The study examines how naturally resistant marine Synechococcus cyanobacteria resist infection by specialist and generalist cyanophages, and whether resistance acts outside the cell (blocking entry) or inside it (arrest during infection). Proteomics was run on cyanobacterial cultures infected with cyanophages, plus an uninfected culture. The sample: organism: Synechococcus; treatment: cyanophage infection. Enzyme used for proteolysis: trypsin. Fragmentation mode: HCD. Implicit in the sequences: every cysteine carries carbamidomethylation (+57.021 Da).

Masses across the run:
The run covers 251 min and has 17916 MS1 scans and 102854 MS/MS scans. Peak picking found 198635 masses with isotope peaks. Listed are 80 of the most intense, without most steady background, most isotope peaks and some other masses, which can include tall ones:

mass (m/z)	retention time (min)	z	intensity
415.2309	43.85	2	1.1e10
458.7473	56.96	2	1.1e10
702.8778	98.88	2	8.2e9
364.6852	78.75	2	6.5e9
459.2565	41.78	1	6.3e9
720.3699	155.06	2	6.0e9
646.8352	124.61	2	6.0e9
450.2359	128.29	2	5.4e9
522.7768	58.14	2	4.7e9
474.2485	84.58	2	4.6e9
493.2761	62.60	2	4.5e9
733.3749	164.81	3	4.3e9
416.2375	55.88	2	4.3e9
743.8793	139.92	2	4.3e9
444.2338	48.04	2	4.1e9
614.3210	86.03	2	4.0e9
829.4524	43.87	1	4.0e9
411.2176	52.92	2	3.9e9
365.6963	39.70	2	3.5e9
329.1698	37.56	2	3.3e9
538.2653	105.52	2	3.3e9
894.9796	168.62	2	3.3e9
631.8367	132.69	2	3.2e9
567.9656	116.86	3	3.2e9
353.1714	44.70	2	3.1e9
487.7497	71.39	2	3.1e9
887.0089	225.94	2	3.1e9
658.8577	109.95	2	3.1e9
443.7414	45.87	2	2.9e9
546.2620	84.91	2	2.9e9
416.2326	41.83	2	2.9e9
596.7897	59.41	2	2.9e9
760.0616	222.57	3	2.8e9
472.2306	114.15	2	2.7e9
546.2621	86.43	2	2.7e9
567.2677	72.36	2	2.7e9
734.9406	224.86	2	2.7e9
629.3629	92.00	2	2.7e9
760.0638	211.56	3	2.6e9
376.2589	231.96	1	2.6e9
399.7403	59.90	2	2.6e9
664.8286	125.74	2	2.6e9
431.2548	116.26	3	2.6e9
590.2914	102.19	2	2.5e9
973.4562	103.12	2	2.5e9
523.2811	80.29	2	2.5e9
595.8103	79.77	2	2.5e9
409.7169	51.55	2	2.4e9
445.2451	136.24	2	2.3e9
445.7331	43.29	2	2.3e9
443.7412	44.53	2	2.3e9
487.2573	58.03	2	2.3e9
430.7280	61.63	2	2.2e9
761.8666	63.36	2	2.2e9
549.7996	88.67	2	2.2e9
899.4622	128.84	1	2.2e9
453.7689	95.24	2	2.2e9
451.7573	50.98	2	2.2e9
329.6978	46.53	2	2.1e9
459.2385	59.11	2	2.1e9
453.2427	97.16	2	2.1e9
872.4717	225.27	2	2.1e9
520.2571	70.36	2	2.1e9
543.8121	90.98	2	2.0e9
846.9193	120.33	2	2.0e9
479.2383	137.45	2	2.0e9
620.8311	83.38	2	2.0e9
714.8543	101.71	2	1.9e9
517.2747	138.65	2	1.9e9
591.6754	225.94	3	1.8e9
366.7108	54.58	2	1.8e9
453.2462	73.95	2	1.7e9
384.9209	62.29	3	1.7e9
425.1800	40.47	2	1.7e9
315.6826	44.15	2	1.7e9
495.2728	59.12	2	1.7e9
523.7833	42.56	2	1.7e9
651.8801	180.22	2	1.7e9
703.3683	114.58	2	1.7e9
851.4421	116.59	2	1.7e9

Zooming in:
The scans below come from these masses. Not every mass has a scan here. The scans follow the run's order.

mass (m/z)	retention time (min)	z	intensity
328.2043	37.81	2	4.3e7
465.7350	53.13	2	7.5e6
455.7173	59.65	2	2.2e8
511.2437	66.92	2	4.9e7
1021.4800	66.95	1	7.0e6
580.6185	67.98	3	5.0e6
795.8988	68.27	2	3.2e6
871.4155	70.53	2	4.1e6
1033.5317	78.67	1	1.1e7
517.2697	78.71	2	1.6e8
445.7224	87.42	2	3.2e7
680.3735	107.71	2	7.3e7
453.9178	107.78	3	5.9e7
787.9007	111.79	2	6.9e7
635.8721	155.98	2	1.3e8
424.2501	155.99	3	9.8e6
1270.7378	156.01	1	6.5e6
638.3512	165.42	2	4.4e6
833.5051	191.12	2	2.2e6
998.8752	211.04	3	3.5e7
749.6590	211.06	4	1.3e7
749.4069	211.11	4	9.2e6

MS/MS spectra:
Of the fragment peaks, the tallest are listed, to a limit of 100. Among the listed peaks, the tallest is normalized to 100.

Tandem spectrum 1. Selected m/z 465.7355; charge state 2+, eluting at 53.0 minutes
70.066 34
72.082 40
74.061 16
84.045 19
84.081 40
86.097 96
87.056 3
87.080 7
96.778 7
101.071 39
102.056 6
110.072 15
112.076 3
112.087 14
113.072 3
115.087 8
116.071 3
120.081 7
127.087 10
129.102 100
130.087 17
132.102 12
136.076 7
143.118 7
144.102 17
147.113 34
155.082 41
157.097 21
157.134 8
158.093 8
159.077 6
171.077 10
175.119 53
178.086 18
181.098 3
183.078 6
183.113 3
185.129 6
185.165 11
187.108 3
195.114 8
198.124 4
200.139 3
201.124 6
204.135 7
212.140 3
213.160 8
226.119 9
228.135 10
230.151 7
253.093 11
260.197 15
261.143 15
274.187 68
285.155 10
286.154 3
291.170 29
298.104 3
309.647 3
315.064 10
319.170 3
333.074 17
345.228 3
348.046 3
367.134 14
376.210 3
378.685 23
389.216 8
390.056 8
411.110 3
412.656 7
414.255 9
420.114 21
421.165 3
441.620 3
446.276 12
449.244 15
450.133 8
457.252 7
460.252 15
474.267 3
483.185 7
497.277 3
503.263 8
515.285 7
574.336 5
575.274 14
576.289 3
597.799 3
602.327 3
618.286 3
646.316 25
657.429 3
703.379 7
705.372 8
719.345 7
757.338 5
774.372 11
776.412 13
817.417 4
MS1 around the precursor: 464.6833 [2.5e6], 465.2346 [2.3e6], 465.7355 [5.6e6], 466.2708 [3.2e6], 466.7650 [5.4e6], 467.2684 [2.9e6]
Best match: GVQADADVR (99%)
Fragment matches: 175.119: y1+, 274.187: y2+, 389.216: y3+, 460.252: y4+, 575.274: y5+, 646.316: y6+, 774.372: y7+, 157.097: b2+, 285.155: b3+, 158.093: y1-NH3+, 378.685: y7-H2O++, 129.102: a2+, 72.082: imm V, 84.045: imm Q-NH3, 101.071: imm Q, 112.087: imm R-NH3

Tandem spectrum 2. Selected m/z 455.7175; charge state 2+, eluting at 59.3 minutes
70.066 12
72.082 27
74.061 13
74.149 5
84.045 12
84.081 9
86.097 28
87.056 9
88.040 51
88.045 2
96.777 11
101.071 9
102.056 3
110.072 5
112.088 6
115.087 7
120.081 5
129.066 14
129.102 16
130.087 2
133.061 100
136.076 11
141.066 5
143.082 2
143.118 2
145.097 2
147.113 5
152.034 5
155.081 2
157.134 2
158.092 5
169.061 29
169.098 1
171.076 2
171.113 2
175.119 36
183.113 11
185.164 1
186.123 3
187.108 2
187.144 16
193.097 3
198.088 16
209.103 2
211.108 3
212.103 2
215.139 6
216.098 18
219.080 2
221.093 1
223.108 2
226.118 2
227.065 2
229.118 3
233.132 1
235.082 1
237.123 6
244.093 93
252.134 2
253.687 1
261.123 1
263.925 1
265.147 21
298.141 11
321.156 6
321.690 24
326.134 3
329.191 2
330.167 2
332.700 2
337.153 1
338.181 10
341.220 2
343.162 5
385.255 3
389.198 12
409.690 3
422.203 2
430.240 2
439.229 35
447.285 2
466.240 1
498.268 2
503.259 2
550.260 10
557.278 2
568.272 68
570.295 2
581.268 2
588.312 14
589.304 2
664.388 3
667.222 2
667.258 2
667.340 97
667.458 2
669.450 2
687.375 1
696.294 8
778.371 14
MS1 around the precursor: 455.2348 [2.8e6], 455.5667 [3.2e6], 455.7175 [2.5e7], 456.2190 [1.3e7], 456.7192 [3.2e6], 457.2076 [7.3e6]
Best match: no peptide assigned

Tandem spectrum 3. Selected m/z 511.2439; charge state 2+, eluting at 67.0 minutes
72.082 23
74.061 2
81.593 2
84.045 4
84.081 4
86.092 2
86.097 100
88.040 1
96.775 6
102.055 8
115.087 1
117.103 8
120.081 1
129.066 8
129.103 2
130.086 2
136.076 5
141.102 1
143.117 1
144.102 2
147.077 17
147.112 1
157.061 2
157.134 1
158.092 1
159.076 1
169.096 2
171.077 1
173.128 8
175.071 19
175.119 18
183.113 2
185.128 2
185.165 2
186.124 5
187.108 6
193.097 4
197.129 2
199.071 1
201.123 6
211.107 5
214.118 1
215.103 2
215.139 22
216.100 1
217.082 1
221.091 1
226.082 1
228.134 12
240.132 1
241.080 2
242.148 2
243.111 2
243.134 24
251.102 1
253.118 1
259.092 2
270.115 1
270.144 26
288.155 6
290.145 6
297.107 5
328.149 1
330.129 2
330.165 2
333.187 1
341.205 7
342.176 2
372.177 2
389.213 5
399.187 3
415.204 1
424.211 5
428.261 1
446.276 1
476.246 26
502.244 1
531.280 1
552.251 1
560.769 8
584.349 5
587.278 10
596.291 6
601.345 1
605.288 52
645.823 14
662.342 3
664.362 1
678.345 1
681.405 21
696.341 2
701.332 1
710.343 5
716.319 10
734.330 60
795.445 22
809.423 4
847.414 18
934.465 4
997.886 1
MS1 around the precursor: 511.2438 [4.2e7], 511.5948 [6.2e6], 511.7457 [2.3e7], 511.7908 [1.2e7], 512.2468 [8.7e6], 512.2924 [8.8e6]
Best match: SSLEESVDR (99%)
Fragment matches: 175.119: y1+, 290.145: y2+, 389.213: y3+, 476.246: y4+, 605.288: y5+, 734.330: y6+, 847.414: y7+, 424.211: y7++, 175.071: b2+, 288.155: b3+, 158.092: y1-NH3+, 587.278: y5-H2O+, 716.319: y6-H2O+, 415.204: y7-H2O++, 157.061: b2-H2O+, 270.144: b3-H2O+, 399.187: b4-H2O+, 147.077: a2+, 169.096: int(SV-H2O), 173.128: int(SL-CO), 183.113: int(SL-H2O), 187.108: int(SV), 199.071: int(ES-H2O), 201.123: int(SL), 215.103: int(VD), 215.139: int(LE-CO), 217.082: int(ES), 241.080: int(EE-H2O), 243.134: int(LE), 259.092: int(EE), 330.165: int(SLE), 372.177: int(LEE), 72.082: imm V, 84.045: imm E-H2O, 86.097: imm L/I, 88.040: imm D, 102.055: imm E

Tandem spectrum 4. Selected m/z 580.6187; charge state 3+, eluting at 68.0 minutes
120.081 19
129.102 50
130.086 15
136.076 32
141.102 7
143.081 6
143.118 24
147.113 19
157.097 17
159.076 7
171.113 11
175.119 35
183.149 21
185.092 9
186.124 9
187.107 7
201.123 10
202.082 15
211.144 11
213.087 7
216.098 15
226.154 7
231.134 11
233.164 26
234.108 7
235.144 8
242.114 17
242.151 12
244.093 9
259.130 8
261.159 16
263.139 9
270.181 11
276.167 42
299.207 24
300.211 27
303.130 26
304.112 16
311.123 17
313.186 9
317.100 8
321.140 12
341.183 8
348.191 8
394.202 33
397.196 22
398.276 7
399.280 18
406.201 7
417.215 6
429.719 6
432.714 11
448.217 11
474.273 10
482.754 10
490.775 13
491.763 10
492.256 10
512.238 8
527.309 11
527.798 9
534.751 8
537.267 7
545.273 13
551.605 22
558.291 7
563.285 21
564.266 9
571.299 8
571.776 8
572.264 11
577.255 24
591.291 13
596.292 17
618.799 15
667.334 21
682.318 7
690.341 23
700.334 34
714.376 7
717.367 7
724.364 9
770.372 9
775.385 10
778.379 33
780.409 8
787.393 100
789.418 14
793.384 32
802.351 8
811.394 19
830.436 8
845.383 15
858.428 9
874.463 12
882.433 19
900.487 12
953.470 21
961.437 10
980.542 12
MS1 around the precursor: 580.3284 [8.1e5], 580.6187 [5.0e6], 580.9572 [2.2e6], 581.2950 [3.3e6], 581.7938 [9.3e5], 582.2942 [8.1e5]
Best match: SPGVYFKDEQDKNGR (99%)
Fragment matches: 175.119: y1+, 474.273: y4+, 717.367: y6+, 961.437: y8+, 545.273: y9++, 618.799: y10++, 700.334: y11++, 778.379: y13++, 551.605: y14+++, 185.092: b2+, 242.114: b3+, 341.183: b4+, 512.238: b9++, 571.299: y5-H2O+, 157.097: a2+, 313.186: a4+, 120.081: imm F, 136.076: imm Y

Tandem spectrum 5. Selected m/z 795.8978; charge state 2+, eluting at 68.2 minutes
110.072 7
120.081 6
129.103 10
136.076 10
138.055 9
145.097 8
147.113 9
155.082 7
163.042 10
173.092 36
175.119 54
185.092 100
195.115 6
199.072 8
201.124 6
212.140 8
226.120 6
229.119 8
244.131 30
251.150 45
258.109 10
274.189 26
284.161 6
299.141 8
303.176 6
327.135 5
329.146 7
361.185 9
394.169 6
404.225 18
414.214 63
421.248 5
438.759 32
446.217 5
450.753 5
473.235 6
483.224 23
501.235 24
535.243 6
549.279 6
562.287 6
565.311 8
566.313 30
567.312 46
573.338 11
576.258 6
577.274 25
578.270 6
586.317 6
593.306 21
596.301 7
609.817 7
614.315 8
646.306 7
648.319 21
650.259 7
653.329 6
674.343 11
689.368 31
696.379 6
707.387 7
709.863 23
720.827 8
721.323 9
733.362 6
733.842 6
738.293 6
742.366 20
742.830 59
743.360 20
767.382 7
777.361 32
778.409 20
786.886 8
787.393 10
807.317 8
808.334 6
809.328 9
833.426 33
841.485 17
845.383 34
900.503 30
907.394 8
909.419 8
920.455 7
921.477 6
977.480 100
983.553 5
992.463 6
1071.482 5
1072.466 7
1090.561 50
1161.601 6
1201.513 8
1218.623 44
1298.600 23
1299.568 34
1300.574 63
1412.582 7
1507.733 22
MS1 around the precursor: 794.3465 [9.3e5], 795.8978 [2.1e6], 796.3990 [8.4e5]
Best match: TAAEGAIGSYIH(+15.99)TGAR (70%) or something else (30%)
Fragment matches: 175.119: y1+, 303.176: y3+, 404.225: y4+, 833.426: y7+, 920.455: y8+, 977.480: y9+, 1090.561: y10+, 1161.601: y11+, 1218.623: y12+, 609.817: y12++, 674.343: y13++, 709.863: y14++, 173.092: b2+, 244.131: b3+, 501.235: b6+, 614.315: b7+, 155.082: b2-H2O+, 226.120: b3-H2O+, 483.224: b6-H2O+, 596.301: b7-H2O+, 653.329: b8-H2O+, 145.097: a2+, 473.235: a6+, 586.317: a7+, 786.886: p-H2O++, 787.393: p-NH3++, 258.109: int(AEG), 329.146: int(AAEG), 110.072: imm H, 136.076: imm Y

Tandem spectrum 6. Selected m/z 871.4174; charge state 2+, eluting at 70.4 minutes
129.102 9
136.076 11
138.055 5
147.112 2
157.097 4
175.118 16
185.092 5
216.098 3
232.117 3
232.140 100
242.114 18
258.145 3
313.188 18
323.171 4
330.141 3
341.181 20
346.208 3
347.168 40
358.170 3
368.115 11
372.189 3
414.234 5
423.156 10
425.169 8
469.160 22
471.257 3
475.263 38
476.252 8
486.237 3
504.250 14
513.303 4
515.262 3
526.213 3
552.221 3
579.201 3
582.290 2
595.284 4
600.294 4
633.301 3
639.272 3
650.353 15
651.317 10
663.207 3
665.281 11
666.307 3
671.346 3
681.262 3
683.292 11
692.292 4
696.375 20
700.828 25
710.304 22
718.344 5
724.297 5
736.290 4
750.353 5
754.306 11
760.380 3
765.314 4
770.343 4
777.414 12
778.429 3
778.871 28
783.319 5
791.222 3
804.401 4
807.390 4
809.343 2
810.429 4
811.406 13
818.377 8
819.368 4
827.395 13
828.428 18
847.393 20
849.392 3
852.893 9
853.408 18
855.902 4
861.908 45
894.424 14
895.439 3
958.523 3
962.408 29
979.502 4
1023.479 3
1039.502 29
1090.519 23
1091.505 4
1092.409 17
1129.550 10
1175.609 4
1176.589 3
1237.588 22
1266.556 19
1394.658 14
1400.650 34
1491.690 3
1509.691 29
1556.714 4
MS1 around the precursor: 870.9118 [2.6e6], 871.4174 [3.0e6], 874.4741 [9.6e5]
Best match: SPGVYFKDEQDKN(+0.98)GR via the M+1 peak (90%)
Fragment matches: 175.118: y1+, 232.140: y2+, 347.168: y3+, 475.263: y4+, 718.344: y6+, 847.393: y7+, 962.408: y8+, 1090.519: y9+, 1237.588: y10+, 1400.650: y11+, 700.828: y11++, 750.353: y12++, 1556.714: y13+, 778.871: y13++, 827.395: y14++, 185.092: b2+, 242.114: b3+, 341.181: b4+, 504.250: b5+, 651.317: b6+, 894.424: b8+, 1023.479: b9+, 1266.556: b11+, 1394.658: b12+, 1509.691: b13+, 330.141: y3-NH3+, 770.343: y13-NH3++, 818.377: y14-H2O++, 323.171: b4-H2O+, 486.237: b5-H2O+, 633.301: b6-H2O+, 1491.690: b13-H2O+, 157.097: a2+, 313.188: a4+, 476.252: a5+, 861.908: p-H2O++, 372.189: int(QDK), 136.076: imm Y

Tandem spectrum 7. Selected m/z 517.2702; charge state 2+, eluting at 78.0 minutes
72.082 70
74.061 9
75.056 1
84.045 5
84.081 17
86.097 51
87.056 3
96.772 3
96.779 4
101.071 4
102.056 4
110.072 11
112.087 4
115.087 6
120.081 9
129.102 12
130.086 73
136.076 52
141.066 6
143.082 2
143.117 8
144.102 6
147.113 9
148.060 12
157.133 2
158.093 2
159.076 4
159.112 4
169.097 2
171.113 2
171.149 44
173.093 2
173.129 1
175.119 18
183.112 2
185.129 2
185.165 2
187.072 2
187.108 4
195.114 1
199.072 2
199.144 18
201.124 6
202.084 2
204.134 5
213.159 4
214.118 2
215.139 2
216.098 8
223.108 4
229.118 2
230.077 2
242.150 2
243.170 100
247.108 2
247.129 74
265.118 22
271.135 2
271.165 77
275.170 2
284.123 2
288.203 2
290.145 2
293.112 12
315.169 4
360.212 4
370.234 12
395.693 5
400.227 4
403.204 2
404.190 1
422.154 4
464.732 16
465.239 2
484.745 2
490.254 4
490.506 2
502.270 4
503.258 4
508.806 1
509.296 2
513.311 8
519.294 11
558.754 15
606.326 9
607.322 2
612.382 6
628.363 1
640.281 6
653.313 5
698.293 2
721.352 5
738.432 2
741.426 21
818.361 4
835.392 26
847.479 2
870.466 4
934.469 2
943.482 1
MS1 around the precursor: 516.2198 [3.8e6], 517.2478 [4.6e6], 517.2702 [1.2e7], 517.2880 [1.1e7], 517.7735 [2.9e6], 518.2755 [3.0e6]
Best match: VVNDSPFAGK (99%)
Fragment matches: 147.113: y1+, 204.134: y2+, 275.170: y3+, 519.294: y5+, 606.326: y6+, 721.352: y7+, 835.392: y8+, 934.469: y9+, 199.144: b2+, 129.102: y1-H2O+, 130.086: y1-NH3+, 187.108: y2-NH3+, 502.270: y5-NH3+, 818.361: y8-NH3+, 171.149: a2+, 72.082: imm V, 84.081: imm K-NH3, 87.056: imm N, 120.081: imm F

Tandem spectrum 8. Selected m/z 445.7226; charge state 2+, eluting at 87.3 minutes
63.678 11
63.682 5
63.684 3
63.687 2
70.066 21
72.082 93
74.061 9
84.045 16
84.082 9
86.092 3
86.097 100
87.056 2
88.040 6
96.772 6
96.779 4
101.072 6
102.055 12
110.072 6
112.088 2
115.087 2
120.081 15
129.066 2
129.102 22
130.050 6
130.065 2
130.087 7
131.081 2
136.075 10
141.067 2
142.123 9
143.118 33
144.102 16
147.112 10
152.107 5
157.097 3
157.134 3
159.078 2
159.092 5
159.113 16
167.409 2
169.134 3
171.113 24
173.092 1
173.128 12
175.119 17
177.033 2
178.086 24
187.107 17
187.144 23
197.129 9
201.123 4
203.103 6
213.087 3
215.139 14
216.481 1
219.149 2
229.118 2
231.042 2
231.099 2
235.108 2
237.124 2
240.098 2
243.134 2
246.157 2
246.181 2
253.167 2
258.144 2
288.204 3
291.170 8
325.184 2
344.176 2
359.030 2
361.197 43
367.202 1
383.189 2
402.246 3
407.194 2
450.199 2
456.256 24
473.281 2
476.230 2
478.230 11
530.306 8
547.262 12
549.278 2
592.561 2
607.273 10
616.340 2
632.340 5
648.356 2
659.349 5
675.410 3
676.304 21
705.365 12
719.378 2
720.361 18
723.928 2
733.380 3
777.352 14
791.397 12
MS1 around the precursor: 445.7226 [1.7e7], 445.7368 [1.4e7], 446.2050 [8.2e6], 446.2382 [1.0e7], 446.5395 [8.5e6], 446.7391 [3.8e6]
Best match: ITEADWR (99%)
Fragment matches: 175.119: y1+, 361.197: y2+, 476.230: y3+, 547.262: y4+, 676.304: y5+, 777.352: y6+, 215.139: b2+, 197.129: b2-H2O+, 187.144: a2+, 74.061: imm T, 84.045: imm E-H2O, 86.097: imm L/I, 88.040: imm D, 102.055: imm E, 112.088: imm R-NH3, 159.092: imm W

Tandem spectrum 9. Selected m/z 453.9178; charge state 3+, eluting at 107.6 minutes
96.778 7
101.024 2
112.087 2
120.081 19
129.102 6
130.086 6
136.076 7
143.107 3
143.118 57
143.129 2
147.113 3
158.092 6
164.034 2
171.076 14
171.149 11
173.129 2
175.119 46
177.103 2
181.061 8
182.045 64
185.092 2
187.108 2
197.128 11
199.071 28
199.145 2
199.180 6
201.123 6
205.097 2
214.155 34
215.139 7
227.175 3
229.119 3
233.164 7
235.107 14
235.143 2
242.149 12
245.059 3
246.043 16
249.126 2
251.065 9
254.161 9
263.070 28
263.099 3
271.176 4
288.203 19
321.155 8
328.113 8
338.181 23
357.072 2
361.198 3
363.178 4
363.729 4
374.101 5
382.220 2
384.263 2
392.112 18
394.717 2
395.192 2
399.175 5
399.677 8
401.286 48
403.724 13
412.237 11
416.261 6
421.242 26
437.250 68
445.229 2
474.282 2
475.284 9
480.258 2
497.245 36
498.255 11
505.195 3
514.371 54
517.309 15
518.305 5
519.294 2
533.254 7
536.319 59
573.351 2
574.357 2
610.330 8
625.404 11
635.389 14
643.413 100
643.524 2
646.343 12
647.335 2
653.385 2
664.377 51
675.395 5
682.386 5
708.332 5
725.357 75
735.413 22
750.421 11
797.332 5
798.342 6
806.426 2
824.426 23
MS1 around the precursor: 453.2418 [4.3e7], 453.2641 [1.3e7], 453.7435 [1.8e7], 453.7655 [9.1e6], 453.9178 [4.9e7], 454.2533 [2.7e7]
Best match: RPQDLDVVVYR (99%)
Fragment matches: 175.119: y1+, 338.181: y2+, 437.250: y3+, 536.319: y4+, 635.389: y5+, 750.421: y6+, 254.161: b2+, 382.220: b3+, 497.245: b4+, 249.126: b4++, 610.330: b5+, 725.357: b6+, 363.178: b6++, 824.426: b7+, 158.092: y1-NH3+, 321.155: y2-NH3+, 518.305: y4-H2O+, 519.294: y4-NH3+, 708.332: b6-NH3+, 112.087: imm R-NH3, 136.076: imm Y
Likely also present: DM(+15.99)EIILR (2+, m/z 453.24): 263.070: b2+, 288.203: y2+, 392.112: b3+, 401.286: y3+, 505.195: b4+, 514.371: y4+, 643.413: y5+

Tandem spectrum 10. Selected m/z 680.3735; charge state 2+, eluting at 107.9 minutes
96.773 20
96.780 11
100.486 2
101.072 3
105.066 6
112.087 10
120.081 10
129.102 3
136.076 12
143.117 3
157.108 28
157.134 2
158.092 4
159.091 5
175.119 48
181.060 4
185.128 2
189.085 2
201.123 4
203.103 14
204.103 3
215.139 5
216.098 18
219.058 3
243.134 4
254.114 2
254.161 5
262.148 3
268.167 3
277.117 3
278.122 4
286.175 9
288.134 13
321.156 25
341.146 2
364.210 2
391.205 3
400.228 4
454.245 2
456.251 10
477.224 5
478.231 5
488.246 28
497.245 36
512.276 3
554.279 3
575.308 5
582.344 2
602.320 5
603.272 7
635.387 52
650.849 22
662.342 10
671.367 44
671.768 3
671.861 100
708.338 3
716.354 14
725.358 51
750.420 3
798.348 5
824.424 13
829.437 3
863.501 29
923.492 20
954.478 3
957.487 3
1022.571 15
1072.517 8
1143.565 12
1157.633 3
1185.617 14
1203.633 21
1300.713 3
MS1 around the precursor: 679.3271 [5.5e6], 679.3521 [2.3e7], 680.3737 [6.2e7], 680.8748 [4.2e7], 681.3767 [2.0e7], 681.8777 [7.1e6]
The same neutral mass as scan 9, at another charge and at about the same time. Shared peaks include that scan's b2+, b4+, b6+, b7+, y1+, y5+ and y6+.
Best match: RPQDLDVVVYR (99%)
Fragment matches: 175.119: y1+, 635.387: y5+, 750.420: y6+, 863.501: y7+, 1203.633: y10+, 602.320: y10++, 254.161: b2+, 497.245: b4+, 725.358: b6+, 824.424: b7+, 923.492: b8+, 1022.571: b9+, 1185.617: b10+, 157.108: y1-H2O+, 158.092: y1-NH3+, 321.156: y2-NH3+, 364.210: b3-H2O+, 708.338: b6-NH3+, 1157.633: a10+, 671.367: p-H2O++, 671.861: p-NH3++, 341.146: int(PQD), 101.072: imm Q, 112.087: imm R-NH3, 136.076: imm Y

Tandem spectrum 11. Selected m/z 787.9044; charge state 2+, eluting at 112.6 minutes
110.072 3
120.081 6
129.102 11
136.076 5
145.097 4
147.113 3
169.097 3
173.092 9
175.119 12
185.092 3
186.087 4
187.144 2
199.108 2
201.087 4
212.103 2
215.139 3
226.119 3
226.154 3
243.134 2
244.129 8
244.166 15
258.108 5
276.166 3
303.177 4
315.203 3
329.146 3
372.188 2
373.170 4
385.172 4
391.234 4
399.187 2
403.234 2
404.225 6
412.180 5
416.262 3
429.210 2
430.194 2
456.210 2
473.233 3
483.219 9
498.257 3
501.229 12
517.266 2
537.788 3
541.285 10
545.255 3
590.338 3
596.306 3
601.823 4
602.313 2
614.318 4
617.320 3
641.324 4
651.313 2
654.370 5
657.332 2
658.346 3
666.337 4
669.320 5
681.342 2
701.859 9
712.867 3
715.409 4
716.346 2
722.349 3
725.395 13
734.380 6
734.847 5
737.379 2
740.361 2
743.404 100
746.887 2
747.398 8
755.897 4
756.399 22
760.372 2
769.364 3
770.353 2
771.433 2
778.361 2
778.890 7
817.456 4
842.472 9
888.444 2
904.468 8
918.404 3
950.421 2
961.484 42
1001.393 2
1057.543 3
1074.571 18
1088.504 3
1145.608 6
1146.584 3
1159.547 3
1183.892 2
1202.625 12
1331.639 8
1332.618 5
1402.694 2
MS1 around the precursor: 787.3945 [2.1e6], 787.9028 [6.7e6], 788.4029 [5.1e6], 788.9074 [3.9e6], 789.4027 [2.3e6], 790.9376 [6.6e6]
Best match: TAAEGAIGSYIHTGAR (90%)
Fragment matches: 175.119: y1+, 303.177: y3+, 404.225: y4+, 541.285: y5+, 654.370: y6+, 904.468: y8+, 961.484: y9+, 1074.571: y10+, 537.788: y10++, 1145.608: y11+, 1202.625: y12+, 601.823: y12++, 666.337: y13++, 1402.694: y14+, 701.859: y14++, 737.379: y15++, 173.092: b2+, 244.129: b3+, 373.170: b4+, 430.194: b5+, 501.229: b6+, 614.318: b7+, 1057.543: y10-NH3+, 657.332: y13-H2O++, 226.119: b3-H2O+, 412.180: b5-H2O+, 483.219: b6-H2O+, 596.306: b7-H2O+, 740.361: b9-H2O+, 145.097: a2+, 473.233: a6+, 778.890: p-H2O++, 258.108: int(AEG), 329.146: int(AAEG), 110.072: imm H, 136.076: imm Y

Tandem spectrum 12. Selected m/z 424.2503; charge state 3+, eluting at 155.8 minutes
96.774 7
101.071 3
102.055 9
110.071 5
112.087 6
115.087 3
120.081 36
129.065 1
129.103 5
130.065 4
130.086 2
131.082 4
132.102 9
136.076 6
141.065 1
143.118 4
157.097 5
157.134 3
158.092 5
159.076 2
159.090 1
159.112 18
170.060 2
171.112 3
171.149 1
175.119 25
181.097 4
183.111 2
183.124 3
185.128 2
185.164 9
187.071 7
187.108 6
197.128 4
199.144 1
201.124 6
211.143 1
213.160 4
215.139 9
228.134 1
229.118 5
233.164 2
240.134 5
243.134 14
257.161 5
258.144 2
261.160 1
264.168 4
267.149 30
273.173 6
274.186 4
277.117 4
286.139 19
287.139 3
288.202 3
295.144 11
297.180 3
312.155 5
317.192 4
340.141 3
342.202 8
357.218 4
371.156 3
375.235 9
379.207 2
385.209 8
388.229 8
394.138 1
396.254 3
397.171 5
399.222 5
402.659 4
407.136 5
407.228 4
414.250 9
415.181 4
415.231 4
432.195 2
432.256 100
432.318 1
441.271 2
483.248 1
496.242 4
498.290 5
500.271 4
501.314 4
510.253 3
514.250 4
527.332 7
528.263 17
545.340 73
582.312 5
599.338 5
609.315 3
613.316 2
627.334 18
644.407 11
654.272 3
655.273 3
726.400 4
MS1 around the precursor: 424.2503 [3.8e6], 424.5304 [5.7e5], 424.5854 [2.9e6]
Best match: LEVGEVVLGTVR (99%)
Fragment matches: 175.119: y1+, 274.186: y2+, 375.235: y3+, 432.256: y4+, 545.340: y5+, 273.173: y5++, 644.407: y6+, 243.134: b2+, 342.202: b3+, 399.222: b4+, 528.263: b5+, 627.334: b6+, 726.400: b7+, 158.092: y1-NH3+, 257.161: y2-NH3+, 414.250: y4-H2O+, 415.231: y4-NH3+, 527.332: y5-H2O+, 264.168: y5-H2O++, 510.253: b5-H2O+, 215.139: a2+, 500.271: a5+, 599.338: a6+, 129.103: int(VG-CO), 131.082: int(GT-CO), 141.065: int(GT-H2O), 143.118: int(LG-CO), 157.097: int(VG), 159.076: int(GT), 171.112: int(LG), 171.149: int(VV-CO), 183.111: int(TV-H2O), 185.164: int(VL-CO), 187.071: int(GE), 199.144: int(VV), 201.124: int(TV), 213.160: int(VL), 229.118: int(EV), 240.134: int(GTV-H2O), 258.144: int(GTV), 286.139: int(EVG), 385.209: int(VGEV), 415.181: int(EVGE), 441.271: int(EVVL), 102.055: imm E, 112.087: imm R-NH3

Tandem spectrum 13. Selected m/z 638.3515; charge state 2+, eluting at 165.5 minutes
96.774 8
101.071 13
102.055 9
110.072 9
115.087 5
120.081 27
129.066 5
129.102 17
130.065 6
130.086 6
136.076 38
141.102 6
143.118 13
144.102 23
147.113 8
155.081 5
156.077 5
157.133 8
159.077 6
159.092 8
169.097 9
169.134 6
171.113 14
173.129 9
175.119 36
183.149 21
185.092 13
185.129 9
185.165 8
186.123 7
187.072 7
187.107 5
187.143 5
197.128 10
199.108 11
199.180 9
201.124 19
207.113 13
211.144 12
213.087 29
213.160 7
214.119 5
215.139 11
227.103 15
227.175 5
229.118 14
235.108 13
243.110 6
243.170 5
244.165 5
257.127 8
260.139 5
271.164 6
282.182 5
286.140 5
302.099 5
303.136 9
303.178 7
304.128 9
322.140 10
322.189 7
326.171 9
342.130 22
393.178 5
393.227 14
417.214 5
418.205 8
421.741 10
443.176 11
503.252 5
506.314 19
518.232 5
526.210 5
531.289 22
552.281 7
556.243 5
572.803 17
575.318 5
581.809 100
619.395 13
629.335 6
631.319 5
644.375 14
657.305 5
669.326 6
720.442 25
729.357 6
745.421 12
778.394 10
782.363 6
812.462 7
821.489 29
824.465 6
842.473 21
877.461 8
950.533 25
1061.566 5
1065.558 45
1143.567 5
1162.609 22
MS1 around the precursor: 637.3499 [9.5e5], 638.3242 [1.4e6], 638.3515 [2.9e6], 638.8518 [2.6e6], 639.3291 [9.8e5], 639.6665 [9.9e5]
Best match: IPDETTILAFR (99%)
Fragment matches: 175.119: y1+, 322.189: y2+, 393.227: y3+, 506.314: y4+, 619.395: y5+, 720.442: y6+, 821.489: y7+, 950.533: y8+, 1065.558: y9+, 1162.609: y10+, 581.809: y10++, 211.144: b2+, 326.171: b3+, 657.305: b6+, 572.803: y10-H2O++, 183.149: a2+, 342.130: int(PDE), 443.176: int(PDET), 102.055: imm E, 120.081: imm F

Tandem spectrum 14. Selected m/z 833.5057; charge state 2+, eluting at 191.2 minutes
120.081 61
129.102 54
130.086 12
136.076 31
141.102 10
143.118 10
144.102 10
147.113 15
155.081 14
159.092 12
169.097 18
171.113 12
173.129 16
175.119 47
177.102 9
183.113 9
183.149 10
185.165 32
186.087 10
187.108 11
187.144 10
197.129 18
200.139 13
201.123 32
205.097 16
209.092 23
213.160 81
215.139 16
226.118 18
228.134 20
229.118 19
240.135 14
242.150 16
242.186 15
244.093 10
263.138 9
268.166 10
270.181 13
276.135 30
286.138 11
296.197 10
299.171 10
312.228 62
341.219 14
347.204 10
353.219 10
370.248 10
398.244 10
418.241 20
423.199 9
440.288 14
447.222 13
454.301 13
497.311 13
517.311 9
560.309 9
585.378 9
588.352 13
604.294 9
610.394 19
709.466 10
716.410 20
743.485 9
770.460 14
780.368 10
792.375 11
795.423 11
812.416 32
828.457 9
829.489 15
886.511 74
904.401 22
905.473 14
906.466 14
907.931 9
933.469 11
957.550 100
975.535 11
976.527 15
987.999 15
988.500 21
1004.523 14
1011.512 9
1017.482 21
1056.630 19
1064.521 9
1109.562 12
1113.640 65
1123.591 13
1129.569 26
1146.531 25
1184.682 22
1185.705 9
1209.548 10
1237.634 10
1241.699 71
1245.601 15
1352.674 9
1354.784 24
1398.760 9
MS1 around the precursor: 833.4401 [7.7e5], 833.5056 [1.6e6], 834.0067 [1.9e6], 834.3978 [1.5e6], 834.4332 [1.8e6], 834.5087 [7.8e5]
Best match: VVILGAGVAGLQAVATAR (98%)
Fragment matches: 175.119: y1+, 347.204: y3+, 418.241: y4+, 517.311: y5+, 588.352: y6+, 716.410: y7+, 829.489: y8+, 886.511: y9+, 957.550: y10+, 1056.630: y11+, 1113.640: y12+, 1184.682: y13+, 1241.699: y14+, 1354.784: y15+, 312.228: b3+, 610.394: b7+, 709.466: b8+, 186.087: int(GAG), 228.134: int(AGV), 242.150: int(LGA), 299.171: int(GLQ), 341.219: int(VAGL)

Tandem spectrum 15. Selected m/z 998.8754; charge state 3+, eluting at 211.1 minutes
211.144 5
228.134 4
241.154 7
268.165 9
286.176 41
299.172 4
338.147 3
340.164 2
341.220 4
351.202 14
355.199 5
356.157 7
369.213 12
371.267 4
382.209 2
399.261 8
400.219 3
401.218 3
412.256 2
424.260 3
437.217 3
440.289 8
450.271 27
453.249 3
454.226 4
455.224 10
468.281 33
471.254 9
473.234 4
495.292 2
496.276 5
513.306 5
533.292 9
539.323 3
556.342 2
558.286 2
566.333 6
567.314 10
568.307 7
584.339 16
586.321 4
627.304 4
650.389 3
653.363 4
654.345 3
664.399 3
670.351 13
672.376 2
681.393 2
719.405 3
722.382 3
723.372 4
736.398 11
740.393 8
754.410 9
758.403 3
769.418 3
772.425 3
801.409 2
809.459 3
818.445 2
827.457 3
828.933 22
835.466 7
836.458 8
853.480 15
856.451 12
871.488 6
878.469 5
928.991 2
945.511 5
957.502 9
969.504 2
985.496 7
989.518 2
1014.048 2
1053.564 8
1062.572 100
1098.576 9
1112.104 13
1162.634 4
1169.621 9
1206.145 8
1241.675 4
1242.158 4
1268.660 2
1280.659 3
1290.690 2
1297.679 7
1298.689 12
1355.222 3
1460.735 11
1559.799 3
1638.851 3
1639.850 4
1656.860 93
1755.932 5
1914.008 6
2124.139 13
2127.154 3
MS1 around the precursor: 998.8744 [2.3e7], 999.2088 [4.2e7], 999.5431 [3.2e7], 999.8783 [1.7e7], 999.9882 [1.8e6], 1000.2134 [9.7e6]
Best match: TAIINASTVPIGTVPVYQALESVHGSIEK (99%)
Fragment matches: 533.292: y5+, 670.351: y6+, 769.418: y7+, 856.451: y8+, 985.496: y9+, 1098.576: y10+, 1169.621: y11+, 1297.679: y12+, 1460.735: y13+, 1559.799: y14+, 1656.860: y15+, 828.933: y15++, 1755.932: y16+, 878.469: y16++, 928.991: y17++, 1914.008: y18+, 957.502: y18++, 1014.048: y19++, 2124.139: y20+, 1062.572: y20++, 1112.104: y21++, 1162.634: y22++, 1206.145: y23++, 1241.675: y24++, 1298.689: y25++, 1355.222: y26++, 286.176: b3+, 399.261: b4+, 513.306: b5+, 584.339: b6+, 772.425: b8+, 871.488: b9+, 1280.659: y12-NH3+, 1638.851: y15-H2O+, 1639.850: y15-NH3+, 1053.564: y20-H2O++, 268.165: b3-H2O+, 495.292: b5-H2O+, 496.276: b5-NH3+, 566.333: b6-H2O+, 567.314: b6-NH3+, 653.363: b7-H2O+, 654.345: b7-NH3+, 754.410: b8-H2O+, 853.480: b9-H2O+, 371.267: a4+, 556.342: a6+, 211.144: int(PI), 228.134: int(IN), 299.172: int(INA), 341.220: int(IIN), 355.199: int(GTVP), 369.213: int(PIGT), 412.256: int(AIIN), 468.281: int(PIGTV), 672.376: int(PVYQAL)

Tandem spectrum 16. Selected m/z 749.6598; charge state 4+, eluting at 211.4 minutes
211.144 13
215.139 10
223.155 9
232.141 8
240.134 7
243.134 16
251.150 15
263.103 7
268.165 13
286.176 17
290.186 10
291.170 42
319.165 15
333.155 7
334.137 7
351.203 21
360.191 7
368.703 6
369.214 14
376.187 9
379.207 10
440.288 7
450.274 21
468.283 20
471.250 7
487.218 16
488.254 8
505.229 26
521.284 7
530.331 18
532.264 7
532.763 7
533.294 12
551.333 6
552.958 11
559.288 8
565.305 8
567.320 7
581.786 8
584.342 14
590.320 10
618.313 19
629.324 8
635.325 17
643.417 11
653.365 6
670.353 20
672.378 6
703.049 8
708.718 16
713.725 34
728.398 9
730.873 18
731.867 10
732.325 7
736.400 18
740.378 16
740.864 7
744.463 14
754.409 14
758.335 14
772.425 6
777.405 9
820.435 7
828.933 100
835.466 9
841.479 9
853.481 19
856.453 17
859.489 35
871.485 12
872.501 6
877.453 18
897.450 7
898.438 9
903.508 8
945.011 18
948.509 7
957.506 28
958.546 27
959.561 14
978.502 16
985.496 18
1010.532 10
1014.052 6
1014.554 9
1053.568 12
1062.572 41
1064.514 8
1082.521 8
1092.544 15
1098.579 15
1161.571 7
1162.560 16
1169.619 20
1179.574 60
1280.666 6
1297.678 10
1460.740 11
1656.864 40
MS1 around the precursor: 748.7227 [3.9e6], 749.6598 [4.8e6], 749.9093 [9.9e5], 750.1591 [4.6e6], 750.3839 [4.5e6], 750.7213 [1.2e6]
Best match: TAIINASTVPIGTVPVYQALESVHGSIEK via the M+1 peak (99%)
Fragment matches: 533.294: y5+, 670.353: y6+, 856.453: y8+, 985.496: y9+, 1098.579: y10+, 1169.619: y11+, 1297.678: y12+, 1460.740: y13+, 730.873: y13++, 1656.864: y15+, 828.933: y15++, 552.958: y15+++, 957.506: y18++, 1014.052: y19++, 1062.572: y20++, 708.718: y20+++, 286.176: b3+, 584.342: b6+, 772.425: b8+, 871.485: b9+, 1053.568: y20-H2O++, 268.165: b3-H2O+, 567.320: b6-NH3+, 653.365: b7-H2O+, 754.409: b8-H2O+, 853.481: b9-H2O+, 360.191: int(PVY), 369.214: int(PIGT), 468.283: int(PIGTV), 488.254: int(PVYQ), 559.288: int(PVYQA), 1014.554: y19++ 13C

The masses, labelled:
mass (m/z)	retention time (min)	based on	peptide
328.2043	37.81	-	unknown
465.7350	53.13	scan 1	GVQADADVR
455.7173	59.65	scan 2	unknown
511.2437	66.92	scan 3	SSLEESVDR
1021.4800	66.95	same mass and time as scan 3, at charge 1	SSLEESVDR
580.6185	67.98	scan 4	SPGVYFKDEQDKNGR
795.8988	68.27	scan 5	TAAEGAIGSYIH(+15.99)TGAR (uncertain)
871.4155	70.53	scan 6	SPGVYFKDEQDKN(+0.98)GR via the M+1 peak
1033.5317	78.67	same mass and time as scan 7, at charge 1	VVNDSPFAGK
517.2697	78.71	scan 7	VVNDSPFAGK
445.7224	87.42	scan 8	ITEADWR
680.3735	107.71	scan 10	RPQDLDVVVYR
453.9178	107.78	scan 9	RPQDLDVVVYR
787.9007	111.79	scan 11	TAAEGAIGSYIHTGAR
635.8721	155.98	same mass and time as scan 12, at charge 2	LEVGEVVLGTVR
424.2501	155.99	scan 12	LEVGEVVLGTVR
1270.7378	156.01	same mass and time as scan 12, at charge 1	LEVGEVVLGTVR
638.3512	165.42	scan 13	IPDETTILAFR
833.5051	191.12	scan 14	VVILGAGVAGLQAVATAR
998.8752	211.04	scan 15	TAIINASTVPIGTVPVYQALESVHGSIEK
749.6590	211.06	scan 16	TAIINASTVPIGTVPVYQALESVHGSIEK via the M+1 peak
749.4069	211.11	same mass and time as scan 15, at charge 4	TAIINASTVPIGTVPVYQALESVHGSIEK